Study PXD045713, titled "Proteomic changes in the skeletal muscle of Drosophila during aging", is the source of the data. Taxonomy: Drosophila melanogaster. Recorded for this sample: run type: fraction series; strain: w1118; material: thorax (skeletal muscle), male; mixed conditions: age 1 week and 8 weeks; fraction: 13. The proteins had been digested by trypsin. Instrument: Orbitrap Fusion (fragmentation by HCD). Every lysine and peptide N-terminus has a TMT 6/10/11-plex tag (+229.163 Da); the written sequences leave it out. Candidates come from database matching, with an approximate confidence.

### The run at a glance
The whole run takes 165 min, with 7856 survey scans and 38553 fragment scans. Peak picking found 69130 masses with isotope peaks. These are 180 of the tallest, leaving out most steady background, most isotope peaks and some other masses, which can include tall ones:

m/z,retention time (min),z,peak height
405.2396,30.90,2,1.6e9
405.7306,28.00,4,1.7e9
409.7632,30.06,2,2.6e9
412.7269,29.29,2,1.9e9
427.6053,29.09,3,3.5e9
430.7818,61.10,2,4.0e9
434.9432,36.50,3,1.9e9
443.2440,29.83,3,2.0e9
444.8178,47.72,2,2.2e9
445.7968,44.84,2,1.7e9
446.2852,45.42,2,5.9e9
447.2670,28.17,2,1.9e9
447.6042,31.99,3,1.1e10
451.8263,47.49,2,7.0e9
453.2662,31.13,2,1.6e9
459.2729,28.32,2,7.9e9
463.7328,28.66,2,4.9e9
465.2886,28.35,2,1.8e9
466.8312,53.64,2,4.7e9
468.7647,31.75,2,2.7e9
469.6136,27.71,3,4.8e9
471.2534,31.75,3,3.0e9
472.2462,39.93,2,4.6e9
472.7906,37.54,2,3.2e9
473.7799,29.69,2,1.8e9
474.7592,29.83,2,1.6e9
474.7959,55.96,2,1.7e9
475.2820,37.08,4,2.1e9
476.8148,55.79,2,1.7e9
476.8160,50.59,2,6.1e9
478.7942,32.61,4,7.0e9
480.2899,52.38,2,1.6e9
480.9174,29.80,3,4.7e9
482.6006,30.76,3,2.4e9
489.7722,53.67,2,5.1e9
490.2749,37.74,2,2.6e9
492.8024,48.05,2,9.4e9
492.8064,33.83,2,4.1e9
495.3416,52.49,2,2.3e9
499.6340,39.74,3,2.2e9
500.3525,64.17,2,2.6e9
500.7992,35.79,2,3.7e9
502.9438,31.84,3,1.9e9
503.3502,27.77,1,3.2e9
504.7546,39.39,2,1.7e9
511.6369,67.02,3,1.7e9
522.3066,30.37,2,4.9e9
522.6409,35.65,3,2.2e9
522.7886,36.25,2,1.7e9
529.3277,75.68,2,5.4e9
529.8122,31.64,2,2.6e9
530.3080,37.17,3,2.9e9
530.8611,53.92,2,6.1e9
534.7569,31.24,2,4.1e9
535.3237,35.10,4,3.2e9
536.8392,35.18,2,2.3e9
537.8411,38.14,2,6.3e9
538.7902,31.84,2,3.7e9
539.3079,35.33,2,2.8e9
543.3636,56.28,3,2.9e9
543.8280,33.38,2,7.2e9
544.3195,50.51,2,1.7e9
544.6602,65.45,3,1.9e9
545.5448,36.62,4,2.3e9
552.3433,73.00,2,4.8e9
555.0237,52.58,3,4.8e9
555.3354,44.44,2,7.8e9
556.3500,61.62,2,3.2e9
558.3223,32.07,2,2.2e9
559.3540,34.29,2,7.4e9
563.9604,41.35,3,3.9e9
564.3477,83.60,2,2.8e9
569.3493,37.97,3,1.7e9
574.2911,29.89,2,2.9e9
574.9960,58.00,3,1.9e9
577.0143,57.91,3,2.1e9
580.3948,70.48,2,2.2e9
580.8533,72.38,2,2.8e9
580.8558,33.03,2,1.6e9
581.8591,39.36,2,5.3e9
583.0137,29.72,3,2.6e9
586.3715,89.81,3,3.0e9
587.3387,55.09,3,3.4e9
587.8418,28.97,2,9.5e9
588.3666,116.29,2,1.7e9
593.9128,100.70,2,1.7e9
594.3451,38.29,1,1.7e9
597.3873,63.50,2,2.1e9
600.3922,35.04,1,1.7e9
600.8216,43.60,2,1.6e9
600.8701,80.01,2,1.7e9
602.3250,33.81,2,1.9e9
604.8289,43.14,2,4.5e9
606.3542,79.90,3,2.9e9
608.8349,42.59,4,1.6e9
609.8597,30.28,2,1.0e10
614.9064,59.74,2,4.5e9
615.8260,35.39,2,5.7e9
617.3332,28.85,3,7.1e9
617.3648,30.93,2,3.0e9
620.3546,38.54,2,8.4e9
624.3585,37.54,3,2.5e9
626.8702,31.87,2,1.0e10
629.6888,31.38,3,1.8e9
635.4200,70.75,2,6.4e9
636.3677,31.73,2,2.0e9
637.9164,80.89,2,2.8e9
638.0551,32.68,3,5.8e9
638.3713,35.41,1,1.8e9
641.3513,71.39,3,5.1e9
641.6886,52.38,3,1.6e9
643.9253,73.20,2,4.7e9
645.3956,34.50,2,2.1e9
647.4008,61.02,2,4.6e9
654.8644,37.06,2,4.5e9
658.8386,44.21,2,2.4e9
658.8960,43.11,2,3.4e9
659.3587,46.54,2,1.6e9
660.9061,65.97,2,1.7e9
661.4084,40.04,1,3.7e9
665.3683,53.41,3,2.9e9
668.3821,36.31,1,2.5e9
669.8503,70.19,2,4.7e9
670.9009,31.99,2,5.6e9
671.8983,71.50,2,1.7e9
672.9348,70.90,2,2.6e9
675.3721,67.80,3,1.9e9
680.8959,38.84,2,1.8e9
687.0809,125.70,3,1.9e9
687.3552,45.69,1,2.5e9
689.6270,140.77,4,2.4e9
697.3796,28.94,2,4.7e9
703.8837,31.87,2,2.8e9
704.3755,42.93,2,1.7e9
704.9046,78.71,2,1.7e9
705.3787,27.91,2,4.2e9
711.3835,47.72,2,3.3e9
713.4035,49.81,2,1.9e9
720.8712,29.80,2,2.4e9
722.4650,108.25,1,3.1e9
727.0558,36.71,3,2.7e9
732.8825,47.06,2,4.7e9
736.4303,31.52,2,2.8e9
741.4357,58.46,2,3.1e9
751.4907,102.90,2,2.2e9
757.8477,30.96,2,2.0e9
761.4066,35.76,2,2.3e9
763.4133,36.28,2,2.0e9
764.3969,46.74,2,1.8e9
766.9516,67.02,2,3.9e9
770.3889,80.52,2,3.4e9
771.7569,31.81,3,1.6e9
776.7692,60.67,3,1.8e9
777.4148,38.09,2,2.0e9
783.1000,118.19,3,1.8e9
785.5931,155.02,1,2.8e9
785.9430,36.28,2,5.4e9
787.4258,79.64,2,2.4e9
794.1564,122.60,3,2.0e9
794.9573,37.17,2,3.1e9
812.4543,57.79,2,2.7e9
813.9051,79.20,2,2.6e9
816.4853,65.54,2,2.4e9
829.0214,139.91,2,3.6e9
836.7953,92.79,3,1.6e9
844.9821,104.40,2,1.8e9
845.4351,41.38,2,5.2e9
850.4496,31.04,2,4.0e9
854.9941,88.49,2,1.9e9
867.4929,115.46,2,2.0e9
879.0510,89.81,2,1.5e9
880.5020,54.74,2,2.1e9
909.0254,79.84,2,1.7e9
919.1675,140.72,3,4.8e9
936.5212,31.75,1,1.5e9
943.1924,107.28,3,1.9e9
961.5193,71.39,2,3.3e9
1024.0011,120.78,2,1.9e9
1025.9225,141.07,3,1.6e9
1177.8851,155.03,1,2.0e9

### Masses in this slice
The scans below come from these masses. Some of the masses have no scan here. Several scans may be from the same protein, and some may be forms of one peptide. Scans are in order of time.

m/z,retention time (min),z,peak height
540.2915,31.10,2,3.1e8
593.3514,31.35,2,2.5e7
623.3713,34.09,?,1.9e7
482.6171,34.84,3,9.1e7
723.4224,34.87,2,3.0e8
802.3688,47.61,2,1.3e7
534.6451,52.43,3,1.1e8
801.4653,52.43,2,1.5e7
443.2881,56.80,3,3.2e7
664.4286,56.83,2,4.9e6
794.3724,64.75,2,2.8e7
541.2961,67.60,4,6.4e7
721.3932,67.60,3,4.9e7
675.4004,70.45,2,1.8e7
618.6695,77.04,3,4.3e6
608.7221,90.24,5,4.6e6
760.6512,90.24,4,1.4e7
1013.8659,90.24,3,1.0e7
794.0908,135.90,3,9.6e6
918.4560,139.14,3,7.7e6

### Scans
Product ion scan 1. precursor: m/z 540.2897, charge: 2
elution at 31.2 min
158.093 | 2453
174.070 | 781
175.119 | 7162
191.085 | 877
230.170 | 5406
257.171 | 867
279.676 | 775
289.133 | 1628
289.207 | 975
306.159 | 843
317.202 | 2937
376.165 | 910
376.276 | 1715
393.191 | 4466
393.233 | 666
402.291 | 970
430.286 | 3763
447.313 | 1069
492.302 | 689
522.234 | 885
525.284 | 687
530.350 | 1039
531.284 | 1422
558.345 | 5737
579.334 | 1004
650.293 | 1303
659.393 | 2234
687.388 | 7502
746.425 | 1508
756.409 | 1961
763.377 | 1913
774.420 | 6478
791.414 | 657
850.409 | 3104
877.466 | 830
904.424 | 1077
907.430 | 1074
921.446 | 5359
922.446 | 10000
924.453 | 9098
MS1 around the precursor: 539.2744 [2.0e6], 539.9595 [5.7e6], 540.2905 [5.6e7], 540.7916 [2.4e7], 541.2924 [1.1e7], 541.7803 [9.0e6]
Likeliest peptide: SLQESMR
ID confidence: near certain, 99%
Competing matches: none in contention
Peak identities: 158.093 [y_1-NH3], 175.119 [y_1], 230.170 [tag ion], 289.133 [y_2-NH3], 289.207 [a_1], 306.159 [y_2], 317.202 [b_1], 376.165 [y_3-NH3], 393.191 [y_3], 402.291 [a_2], 430.286 [b_2], 522.234 [y_4], 530.350 [a_3], 531.284 [prec-H2O^2+], 558.345 [b_3], 650.293 [y_5], 659.393 [a_4], 687.388 [b_4], 746.425 [a_5], 756.409 [b_5-H2O], 763.377 [y_6], 774.420 [b_5]

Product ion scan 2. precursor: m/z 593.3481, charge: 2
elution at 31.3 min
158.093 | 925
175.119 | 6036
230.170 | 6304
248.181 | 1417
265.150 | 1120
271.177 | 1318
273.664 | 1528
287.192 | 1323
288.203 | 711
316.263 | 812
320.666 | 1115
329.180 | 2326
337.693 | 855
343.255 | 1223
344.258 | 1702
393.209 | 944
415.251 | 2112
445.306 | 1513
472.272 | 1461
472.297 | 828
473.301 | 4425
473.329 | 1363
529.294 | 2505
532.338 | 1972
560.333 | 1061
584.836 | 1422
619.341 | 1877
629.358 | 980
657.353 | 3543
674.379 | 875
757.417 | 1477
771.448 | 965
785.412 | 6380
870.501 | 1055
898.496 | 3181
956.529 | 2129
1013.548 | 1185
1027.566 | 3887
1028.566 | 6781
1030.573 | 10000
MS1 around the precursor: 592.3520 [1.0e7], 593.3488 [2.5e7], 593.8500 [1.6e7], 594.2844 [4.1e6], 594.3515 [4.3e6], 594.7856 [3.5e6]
Likeliest peptide: GQNQQLLR
ID confidence: near certain, 99%
Competing matches: none in contention
Peak identities: 158.093 [y_1-NH3], 175.119 [y_1], 230.170 [tag ion], 271.177 [y_2-NH3], 287.192 [b_1], 288.203 [y_2], 415.251 [b_2], 529.294 [b_3], 584.836 [prec-NH3^2+], 629.358 [a_4], 657.353 [b_4], 757.417 [a_5], 771.448 [y_6], 785.412 [b_5], 870.501 [a_6], 898.496 [b_6]

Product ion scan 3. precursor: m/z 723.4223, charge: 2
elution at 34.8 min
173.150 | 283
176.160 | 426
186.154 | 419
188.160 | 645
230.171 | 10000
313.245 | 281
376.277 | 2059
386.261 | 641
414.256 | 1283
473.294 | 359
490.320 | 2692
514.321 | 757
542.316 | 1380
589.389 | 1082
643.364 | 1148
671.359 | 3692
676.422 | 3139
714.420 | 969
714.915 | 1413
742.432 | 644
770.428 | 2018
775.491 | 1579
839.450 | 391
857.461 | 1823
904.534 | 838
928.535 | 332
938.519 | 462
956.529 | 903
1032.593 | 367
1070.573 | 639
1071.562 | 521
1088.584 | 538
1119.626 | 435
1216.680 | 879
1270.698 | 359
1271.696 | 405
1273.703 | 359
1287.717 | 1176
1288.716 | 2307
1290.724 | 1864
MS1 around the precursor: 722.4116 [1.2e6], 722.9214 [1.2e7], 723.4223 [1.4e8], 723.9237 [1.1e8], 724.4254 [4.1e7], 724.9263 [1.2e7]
Likeliest peptide: PSQEVSVNK
ID confidence: near certain, 99%
Competing matches: none in contention
Peak identities: 230.171 [tag ion], 376.277 [y_1], 386.261 [a_2], 414.256 [b_2], 473.294 [y_2-NH3], 490.320 [y_2], 514.321 [a_3], 542.316 [b_3], 589.389 [y_3], 643.364 [a_4], 671.359 [b_4], 676.422 [y_4], 714.420 [prec-H2O^2+], 714.915 [prec-NH3^2+], 742.432 [a_5], 770.428 [b_5], 775.491 [y_5], 839.450 [b_6-H2O], 857.461 [b_6], 904.534 [y_6], 928.535 [a_7], 938.519 [b_7-H2O], 956.529 [b_7], 1032.593 [y_7], 1070.573 [b_8], 1119.626 [y_8]

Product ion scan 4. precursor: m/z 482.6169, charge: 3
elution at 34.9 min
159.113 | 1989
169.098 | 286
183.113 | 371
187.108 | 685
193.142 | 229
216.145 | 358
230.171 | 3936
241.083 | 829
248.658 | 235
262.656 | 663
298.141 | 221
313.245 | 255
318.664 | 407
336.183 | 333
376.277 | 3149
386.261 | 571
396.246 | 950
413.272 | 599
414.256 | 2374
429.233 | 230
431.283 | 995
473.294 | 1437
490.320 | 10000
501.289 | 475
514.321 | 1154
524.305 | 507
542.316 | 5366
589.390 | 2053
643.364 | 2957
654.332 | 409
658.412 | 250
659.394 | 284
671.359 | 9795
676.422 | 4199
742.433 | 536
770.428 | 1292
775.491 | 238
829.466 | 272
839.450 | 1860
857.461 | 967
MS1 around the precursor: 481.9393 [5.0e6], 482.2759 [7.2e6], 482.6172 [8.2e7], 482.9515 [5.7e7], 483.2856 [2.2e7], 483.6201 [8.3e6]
Same neutral mass as scan 3, in a different charge state and at about the same time. The peaks in common include scan 3's b_4, b_5, b_6, y_1, y_2, y_3, y_4 and y_5.
Likeliest peptide: PSQEVSVNK
ID confidence: near certain, 99%
Competing matches: none in contention
Peak identities: 159.113 [int VS-CO], 169.098 [int VS-H2O], 187.108 [int VS], 230.171 [tag ion], 376.277 [y_1], 386.261 [a_2], 396.246 [b_2-H2O], 414.256 [b_2], 473.294 [y_2-NH3], 490.320 [y_2], 514.321 [a_3], 524.305 [b_3-H2O], 542.316 [b_3], 589.390 [y_3], 643.364 [a_4], 654.332 [b_4-NH3], 658.412 [y_4-H2O], 659.394 [y_4-NH3], 671.359 [b_4], 676.422 [y_4], 742.433 [a_5], 770.428 [b_5], 775.491 [y_5], 829.466 [a_6], 839.450 [b_6-H2O], 857.461 [b_6]

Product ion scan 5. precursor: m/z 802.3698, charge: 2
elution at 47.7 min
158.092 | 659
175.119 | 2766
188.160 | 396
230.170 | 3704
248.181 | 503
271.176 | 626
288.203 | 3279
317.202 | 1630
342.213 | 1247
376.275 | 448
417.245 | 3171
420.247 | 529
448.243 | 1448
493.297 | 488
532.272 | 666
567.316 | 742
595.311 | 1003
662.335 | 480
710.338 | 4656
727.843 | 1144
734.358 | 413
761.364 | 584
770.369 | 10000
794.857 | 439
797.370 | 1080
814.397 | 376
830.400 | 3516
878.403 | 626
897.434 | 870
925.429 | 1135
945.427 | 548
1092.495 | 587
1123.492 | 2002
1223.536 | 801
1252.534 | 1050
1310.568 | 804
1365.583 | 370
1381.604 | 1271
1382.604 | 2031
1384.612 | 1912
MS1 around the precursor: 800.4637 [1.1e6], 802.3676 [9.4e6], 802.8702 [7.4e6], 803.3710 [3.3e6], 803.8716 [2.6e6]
Likeliest peptide: SMFDSQM[Oxidation]DELR
ID confidence: near certain, 99%
Competing matches: none in contention
Peak identities: 158.092 [y_1-NH3], 175.119 [y_1], 230.170 [tag ion], 271.176 [y_2-NH3], 288.203 [y_2], 317.202 [b_1], 417.245 [y_3], 420.247 [a_2], 448.243 [b_2], 532.272 [y_4], 567.316 [a_3], 595.311 [b_3], 710.338 [b_4], 770.369 [prec-CH4SO^2+], 797.370 [b_5], 830.400 [y_7-CH4SO], 897.434 [a_6], 925.429 [b_6], 945.427 [y_8-CH4SO], 1092.495 [y_9-CH4SO], 1123.492 [b_8-CH4SO], 1223.536 [y_10-CH4SO], 1252.534 [b_9-CH4SO]

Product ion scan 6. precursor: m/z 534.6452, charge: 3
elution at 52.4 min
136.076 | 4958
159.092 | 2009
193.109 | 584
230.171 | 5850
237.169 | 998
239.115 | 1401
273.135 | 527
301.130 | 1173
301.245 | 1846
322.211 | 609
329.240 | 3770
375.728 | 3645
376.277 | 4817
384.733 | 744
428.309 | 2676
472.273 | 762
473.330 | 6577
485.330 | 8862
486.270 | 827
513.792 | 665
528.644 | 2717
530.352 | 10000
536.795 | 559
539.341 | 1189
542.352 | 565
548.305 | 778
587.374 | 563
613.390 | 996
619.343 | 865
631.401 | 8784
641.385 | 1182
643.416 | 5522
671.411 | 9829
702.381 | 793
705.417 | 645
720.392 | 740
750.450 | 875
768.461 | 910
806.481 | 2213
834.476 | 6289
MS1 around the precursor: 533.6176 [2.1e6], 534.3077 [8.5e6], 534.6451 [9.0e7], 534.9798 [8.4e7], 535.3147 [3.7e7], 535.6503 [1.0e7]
Likeliest peptide: VVGWYHTGPK
ID confidence: near certain, 99%
Competing matches: none in contention
Peak identities: 136.076 [imm(Y)], 159.092 [imm(W)], 230.171 [tag ion], 237.169 [y_2^2+], 239.115 [int HT], 273.135 [int YH-CO], 301.130 [int YH], 301.245 [a_1], 329.240 [b_1], 375.728 [y_5-H2O^2+], 376.277 [y_1], 384.733 [y_5^2+], 428.309 [b_2], 473.330 [y_2], 485.330 [b_3], 486.270 [b_6^2+], 528.644 [prec-H2O^3+], 530.352 [y_3], 536.795 [b_7^2+], 613.390 [y_4-H2O], 631.401 [y_4], 643.416 [a_4], 671.411 [b_4], 750.450 [y_5-H2O], 768.461 [y_5], 806.481 [a_5], 834.476 [b_5]

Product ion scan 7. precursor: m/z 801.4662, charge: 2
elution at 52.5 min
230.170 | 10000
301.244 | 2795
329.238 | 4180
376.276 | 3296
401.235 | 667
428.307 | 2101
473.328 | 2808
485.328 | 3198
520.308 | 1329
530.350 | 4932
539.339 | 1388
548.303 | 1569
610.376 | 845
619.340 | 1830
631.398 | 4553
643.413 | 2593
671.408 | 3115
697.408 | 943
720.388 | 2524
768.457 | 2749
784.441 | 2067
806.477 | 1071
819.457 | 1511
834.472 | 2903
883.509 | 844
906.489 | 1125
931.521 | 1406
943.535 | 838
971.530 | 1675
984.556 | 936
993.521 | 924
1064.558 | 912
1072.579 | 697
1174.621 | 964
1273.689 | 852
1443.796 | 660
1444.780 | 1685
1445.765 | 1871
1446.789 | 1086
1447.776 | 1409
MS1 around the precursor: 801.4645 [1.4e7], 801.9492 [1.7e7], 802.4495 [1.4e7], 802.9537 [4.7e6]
Same neutral mass as scan 6, in a different charge state and at about the same time. Recurring here: that scan's b_3, b_4, b_5, y_1, y_2, y_3, y_4 and y_5.
Likeliest peptide: VVGWYHTGPK
ID confidence: near certain, 99%
Competing matches: none in contention
Peak identities: 230.170 [tag ion], 301.244 [a_1], 329.238 [b_1], 376.276 [y_1], 428.307 [b_2], 473.328 [y_2], 485.328 [b_3], 530.350 [y_3], 631.398 [y_4], 643.413 [a_4], 671.408 [b_4], 768.457 [y_5], 806.477 [a_5], 834.472 [b_5], 931.521 [y_6], 943.535 [a_6], 971.530 [b_6], 1072.579 [b_7], 1174.621 [y_8], 1273.689 [y_9]
Likely co-fragmented peptide: GGGFATVSSAYK (2+, m/z 801.95): 401.235 [b_3], 539.339 [y_2], 548.303 [b_4], 610.376 [y_3], 619.340 [b_5], 697.408 [y_4], 720.388 [b_6], 784.441 [y_5], 819.457 [b_7], 883.509 [y_6], 906.489 [b_8], 984.556 [y_7], 993.521 [b_9], 1064.558 [b_10]

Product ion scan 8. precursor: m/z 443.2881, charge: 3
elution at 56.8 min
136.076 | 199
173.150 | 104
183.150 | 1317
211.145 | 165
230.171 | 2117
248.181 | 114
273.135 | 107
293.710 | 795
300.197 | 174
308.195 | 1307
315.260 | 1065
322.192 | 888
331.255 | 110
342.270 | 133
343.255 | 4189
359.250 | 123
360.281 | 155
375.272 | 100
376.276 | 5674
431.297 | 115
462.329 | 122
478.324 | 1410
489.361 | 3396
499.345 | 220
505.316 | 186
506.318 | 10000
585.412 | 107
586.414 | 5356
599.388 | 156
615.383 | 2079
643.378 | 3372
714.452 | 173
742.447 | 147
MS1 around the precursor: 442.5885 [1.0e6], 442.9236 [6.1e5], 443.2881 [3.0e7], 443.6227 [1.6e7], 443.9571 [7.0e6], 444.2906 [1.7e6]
Likeliest peptide: LYHVPIK
ID confidence: near certain, 99%
Competing matches: none in contention
Peak identities: 136.076 [imm(Y)], 183.150 [int PI-CO], 211.145 [int PI], 230.171 [tag ion], 293.710 [y_3^2+], 315.260 [a_1], 322.192 [b_3^2+], 343.255 [b_1], 359.250 [y_1-NH3], 376.276 [y_1], 478.324 [a_2], 489.361 [y_2], 506.318 [b_2], 586.414 [y_3], 615.383 [a_3], 643.378 [b_3], 714.452 [a_4], 742.447 [b_4]

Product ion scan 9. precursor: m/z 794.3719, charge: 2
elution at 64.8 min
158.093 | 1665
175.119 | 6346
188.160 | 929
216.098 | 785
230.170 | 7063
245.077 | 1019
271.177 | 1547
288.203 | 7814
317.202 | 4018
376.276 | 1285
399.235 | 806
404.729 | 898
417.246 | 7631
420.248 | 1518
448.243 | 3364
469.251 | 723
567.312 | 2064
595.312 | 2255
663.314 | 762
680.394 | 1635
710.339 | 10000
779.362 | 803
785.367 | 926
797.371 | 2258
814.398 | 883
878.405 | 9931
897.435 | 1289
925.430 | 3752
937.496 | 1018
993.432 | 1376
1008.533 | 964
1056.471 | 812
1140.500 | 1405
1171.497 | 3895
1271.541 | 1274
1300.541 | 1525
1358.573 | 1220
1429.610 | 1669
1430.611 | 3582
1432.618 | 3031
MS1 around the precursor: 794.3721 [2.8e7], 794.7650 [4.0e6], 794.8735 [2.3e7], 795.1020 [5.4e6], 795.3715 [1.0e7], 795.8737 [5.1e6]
Against scan 5, this peptide measures about 16.00 Da lighter. The peaks in common include scan 5's b_2, b_3, b_4, b_5, b_6, y_1, y_2 and y_3.
Likeliest peptide: SMFDSQMDELR
ID confidence: near certain, 99%
Competing matches: none in contention
Peak identities: 158.093 [y_1-NH3], 175.119 [y_1], 216.098 [int SQ], 230.170 [tag ion], 245.077 [int DE], 271.177 [y_2-NH3], 288.203 [y_2], 317.202 [b_1], 399.235 [y_3-H2O], 417.246 [y_3], 420.248 [a_2], 448.243 [b_2], 567.312 [a_3], 595.312 [b_3], 663.314 [y_5], 710.339 [b_4], 779.362 [b_5-H2O], 785.367 [prec-H2O^2+], 797.371 [b_5], 878.405 [y_7], 897.435 [a_6], 925.430 [b_6], 993.432 [y_8], 1056.471 [b_7], 1140.500 [y_9], 1171.497 [b_8], 1271.541 [y_10], 1300.541 [b_9]

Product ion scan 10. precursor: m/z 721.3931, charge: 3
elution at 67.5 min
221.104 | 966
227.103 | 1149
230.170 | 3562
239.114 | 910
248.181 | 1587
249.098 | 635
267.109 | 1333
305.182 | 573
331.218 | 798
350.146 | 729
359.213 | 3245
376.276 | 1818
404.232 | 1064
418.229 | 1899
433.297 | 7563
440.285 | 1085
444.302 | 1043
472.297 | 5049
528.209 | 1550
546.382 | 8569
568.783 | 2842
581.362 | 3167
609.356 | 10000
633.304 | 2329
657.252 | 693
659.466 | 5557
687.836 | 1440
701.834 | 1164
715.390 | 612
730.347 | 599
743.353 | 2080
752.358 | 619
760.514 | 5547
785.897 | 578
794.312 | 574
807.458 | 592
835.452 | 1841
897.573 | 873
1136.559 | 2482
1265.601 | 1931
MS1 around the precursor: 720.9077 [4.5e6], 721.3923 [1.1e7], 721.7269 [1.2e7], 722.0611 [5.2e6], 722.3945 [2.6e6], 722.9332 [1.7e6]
Likeliest peptide: ELHPEWDEHTILGK
ID confidence: near certain, 99%
Competing matches: none in contention
Peak identities: 221.104 [int HT-H2O], 227.103 [int PE], 230.170 [tag ion], 239.114 [int HT], 249.098 [int EH-H2O], 267.109 [int EH], 305.182 [b_3^2+], 331.218 [a_1], 359.213 [b_1], 376.276 [y_1], 418.229 [b_5^2+], 433.297 [y_2], 440.285 [y_6-H2O^2+], 444.302 [a_2], 472.297 [b_2], 528.209 [int PEWD], 546.382 [y_3], 568.783 [b_7^2+], 581.362 [a_3], 609.356 [b_3], 633.304 [b_8^2+], 657.252 [int PEWDE], 659.466 [y_4], 701.834 [b_9^2+], 715.390 [prec-H2O^3+], 743.353 [b_10-H2O^2+], 752.358 [b_10^2+], 760.514 [y_5], 794.312 [int PEWDEH], 807.458 [a_5], 835.452 [b_5], 897.573 [y_6], 1136.559 [b_7], 1265.601 [b_8]

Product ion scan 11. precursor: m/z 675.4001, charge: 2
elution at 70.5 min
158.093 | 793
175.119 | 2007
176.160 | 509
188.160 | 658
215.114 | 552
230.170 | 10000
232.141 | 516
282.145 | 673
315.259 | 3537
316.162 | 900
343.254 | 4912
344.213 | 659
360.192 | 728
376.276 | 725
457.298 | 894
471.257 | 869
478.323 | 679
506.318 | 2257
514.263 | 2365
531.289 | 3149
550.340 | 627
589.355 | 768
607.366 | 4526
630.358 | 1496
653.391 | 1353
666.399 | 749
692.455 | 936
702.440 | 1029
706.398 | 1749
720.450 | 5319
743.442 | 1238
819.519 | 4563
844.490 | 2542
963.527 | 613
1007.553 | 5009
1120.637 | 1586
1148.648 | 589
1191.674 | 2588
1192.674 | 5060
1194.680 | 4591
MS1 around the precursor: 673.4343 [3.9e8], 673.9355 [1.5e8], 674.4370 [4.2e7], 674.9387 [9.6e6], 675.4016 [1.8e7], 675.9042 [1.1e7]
Likeliest peptide: LYTIVPTTGR
ID confidence: very likely, 90%
Competing matches: none in contention
Peak identities: 158.093 [y_1-NH3], 175.119 [y_1], 215.114 [y_2-NH3], 230.170 [tag ion], 232.141 [y_2], 315.259 [a_1], 316.162 [y_3-NH3], 343.254 [b_1], 478.323 [a_2], 506.318 [b_2], 514.263 [y_5-NH3], 531.289 [y_5], 589.355 [b_3-H2O], 607.366 [b_3], 630.358 [y_6], 666.399 [prec-H2O^2+], 692.455 [a_4], 702.440 [b_4-H2O], 720.450 [b_4], 743.442 [y_7], 819.519 [b_5], 844.490 [y_8], 1007.553 [y_9]

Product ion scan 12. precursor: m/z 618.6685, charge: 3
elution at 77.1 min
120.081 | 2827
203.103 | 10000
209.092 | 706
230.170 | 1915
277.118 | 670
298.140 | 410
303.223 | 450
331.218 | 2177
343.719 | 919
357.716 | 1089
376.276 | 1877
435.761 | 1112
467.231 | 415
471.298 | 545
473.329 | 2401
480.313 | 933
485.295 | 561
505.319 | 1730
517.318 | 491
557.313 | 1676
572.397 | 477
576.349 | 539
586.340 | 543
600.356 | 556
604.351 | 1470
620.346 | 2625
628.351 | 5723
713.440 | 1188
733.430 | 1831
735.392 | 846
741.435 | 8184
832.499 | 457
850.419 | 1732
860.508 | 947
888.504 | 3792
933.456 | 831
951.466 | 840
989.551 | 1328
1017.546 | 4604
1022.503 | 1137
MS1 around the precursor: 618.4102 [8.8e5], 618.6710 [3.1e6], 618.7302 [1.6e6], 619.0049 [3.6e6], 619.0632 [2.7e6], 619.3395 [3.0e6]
Likeliest peptide: SLSSMDTAVLDEK
ID confidence: near certain, 99%
Competing matches: none in contention
Peak identities: 230.170 [tag ion], 376.276 [y_1], 505.319 [y_2], 517.318 [b_3], 586.340 [b_4-H2O], 604.351 [b_4], 620.346 [y_3], 733.430 [y_4], 735.392 [b_5], 832.499 [y_5], 850.419 [b_6], 933.456 [b_7-H2O], 951.466 [b_7], 1022.503 [b_8]

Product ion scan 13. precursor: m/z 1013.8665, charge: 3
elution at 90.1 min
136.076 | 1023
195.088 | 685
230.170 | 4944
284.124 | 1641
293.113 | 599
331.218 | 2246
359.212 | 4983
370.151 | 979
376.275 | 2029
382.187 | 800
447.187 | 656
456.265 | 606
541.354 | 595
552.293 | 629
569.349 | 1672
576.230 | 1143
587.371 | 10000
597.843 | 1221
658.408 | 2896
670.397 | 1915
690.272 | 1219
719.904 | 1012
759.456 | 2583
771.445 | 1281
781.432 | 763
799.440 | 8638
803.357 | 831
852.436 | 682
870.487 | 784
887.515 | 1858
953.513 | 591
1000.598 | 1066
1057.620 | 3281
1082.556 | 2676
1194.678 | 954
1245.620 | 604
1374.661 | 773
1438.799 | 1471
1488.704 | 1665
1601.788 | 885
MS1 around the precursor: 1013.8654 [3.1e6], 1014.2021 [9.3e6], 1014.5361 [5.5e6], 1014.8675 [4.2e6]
Likeliest peptide: EPLTEPGEYENLPFHGLQTAPNK
ID confidence: near certain, 99%
Competing matches: none in contention
Peak identities: 136.076 [imm(Y)], 195.088 [int HG], 230.170 [tag ion], 284.124 [int EPG], 293.113 [int EY], 331.218 [a_1], 359.212 [b_1], 376.275 [y_1], 382.187 [int PFH], 447.187 [int PGEY], 456.265 [b_2], 541.354 [a_3], 552.293 [int PFHGL], 569.349 [b_3], 576.230 [int PGEYE], 587.371 [y_3], 597.843 [y_9^2+], 658.408 [y_4], 670.397 [b_4], 690.272 [int PGEYEN], 719.904 [y_11^2+], 759.456 [y_5], 771.445 [a_5], 781.432 [b_5-H2O], 799.440 [b_5], 870.487 [y_6-NH3], 887.515 [y_6], 953.513 [b_7], 1000.598 [y_7], 1057.620 [y_8], 1082.556 [b_8], 1194.678 [y_9], 1245.620 [b_9], 1374.661 [b_10], 1438.799 [y_11], 1488.704 [b_11], 1601.788 [b_12]

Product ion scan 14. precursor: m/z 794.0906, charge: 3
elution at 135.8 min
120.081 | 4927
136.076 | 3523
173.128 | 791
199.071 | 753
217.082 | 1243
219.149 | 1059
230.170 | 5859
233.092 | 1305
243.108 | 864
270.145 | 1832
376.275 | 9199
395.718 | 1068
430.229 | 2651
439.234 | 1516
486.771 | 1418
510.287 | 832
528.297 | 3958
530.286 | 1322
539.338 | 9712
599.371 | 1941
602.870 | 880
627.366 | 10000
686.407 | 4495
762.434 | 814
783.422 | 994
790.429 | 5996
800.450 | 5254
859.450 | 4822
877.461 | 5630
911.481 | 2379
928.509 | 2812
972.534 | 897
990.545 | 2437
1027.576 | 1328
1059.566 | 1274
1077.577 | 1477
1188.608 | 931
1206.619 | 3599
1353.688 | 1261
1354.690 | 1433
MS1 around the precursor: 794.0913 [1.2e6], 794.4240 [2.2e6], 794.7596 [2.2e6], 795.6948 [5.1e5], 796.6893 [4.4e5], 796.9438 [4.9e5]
Likeliest peptide: GPGSVYSLSEFVQNFYK
ID confidence: near certain, 99%
Competing matches: none in contention
Peak identities: 120.081 [imm(F)], 136.076 [imm(Y)], 199.071 [int SE-H2O], 217.082 [int SE], 230.170 [tag ion], 243.108 [int QN], 376.275 [y_1], 510.287 [b_4-H2O], 528.297 [b_4], 539.338 [y_2], 599.371 [a_5], 627.366 [b_5], 686.407 [y_3], 762.434 [a_6], 783.422 [y_4-NH3], 790.429 [b_6], 800.450 [y_4], 859.450 [b_7-H2O], 877.461 [b_7], 911.481 [y_5-NH3], 928.509 [y_5], 972.534 [b_8-H2O], 990.545 [b_8], 1027.576 [y_6], 1059.566 [b_9-H2O], 1077.577 [b_9], 1188.608 [b_10-H2O], 1206.619 [b_10], 1353.688 [b_11], 1354.690 [b_11 isotope]

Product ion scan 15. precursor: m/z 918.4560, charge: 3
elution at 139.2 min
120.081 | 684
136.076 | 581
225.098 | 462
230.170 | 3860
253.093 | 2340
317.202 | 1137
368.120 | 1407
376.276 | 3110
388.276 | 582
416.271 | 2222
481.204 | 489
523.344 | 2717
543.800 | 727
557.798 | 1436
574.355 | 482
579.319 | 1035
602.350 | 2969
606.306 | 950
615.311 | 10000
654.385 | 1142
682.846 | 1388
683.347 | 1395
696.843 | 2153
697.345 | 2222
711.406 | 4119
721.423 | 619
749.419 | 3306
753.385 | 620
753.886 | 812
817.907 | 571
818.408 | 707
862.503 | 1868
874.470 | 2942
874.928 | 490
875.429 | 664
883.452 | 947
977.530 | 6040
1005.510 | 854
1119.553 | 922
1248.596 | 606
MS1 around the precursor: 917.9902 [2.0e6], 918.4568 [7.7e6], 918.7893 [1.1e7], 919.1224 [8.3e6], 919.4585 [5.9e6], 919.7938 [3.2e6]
Likeliest peptide: SVWFLDHDYLENMYGMFK
ID confidence: near certain, 99%
Competing matches: none in contention
Peak identities: 120.081 [imm(F)], 136.076 [imm(Y)], 225.098 [int DH-CO], 230.170 [tag ion], 253.093 [int DH], 317.202 [b_1], 368.120 [int DHD], 376.276 [y_1], 388.276 [a_2], 416.271 [b_2], 481.204 [int LDHD], 523.344 [y_2], 557.798 [b_7^2+], 574.355 [a_3], 602.350 [b_3], 606.306 [b_8-H2O^2+], 615.311 [b_8^2+], 654.385 [y_3], 696.843 [b_9^2+], 697.345 [b_9^2+ isotope], 711.406 [y_4], 721.423 [a_4], 749.419 [b_4], 753.385 [b_10^2+], 753.886 [b_10^2+ isotope], 817.907 [b_11^2+], 818.408 [b_11^2+ isotope], 862.503 [b_5], 874.470 [y_5], 874.928 [b_12^2+], 875.429 [b_12^2+ isotope], 977.530 [b_6], 1005.510 [y_6], 1119.553 [y_7], 1248.596 [y_8]

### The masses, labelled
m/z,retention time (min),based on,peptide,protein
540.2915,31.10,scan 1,SLQESMR,Khc
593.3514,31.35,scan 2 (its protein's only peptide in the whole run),GQNQQLLR,Cytochrome b5-related protein (Q9VJI1) (rests on one peptide)
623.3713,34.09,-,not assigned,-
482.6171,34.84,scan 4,PSQEVSVNK,Rpn8
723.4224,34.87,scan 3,PSQEVSVNK,Rpn8
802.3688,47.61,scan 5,SMFDSQM[Oxidation]DELR,Khc
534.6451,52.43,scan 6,VVGWYHTGPK,Rpn8
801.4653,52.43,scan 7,VVGWYHTGPK,Rpn8
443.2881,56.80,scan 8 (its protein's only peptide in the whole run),LYHVPIK,mRpS7 (rests on one peptide)
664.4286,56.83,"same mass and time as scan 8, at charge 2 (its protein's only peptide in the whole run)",LYHVPIK,mRpS7 (rests on one peptide)
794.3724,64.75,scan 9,SMFDSQMDELR,Khc
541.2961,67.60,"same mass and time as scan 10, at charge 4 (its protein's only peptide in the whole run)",ELHPEWDEHTILGK,Ddc (rests on one peptide)
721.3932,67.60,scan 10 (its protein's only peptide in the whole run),ELHPEWDEHTILGK,Ddc (rests on one peptide)
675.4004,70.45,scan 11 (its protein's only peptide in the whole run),LYTIVPTTGR,Cyp311a1 (rests on one peptide)
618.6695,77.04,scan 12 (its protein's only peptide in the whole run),SLSSMDTAVLDEK,GH12701p (Q9VPA1) (rests on one peptide)
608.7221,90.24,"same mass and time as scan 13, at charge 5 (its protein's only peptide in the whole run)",EPLTEPGEYENLPFHGLQTAPNK,nrm (rests on one peptide)
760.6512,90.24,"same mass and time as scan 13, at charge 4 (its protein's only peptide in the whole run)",EPLTEPGEYENLPFHGLQTAPNK,nrm (rests on one peptide)
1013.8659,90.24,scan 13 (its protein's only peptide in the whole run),EPLTEPGEYENLPFHGLQTAPNK,nrm (rests on one peptide)
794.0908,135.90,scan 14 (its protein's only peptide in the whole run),GPGSVYSLSEFVQNFYK,tun (rests on one peptide)
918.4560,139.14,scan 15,SVWFLDHDYLENMYGMFK,Rpn8

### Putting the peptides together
- Scans 1, 5 and 9: 2 peptides of Kinesin heavy chain (Khc, P17210). These scans cover residues 669-675 and 720-730 of its 975 residues.
- Scans 3, 4, 6, 7 and 15: 3 peptides of 26S proteasome non-ATPase regulatory subunit 7 (Rpn8, P26270). These scans cover residues 2-10, 69-86 and 94-103 of its 338 residues.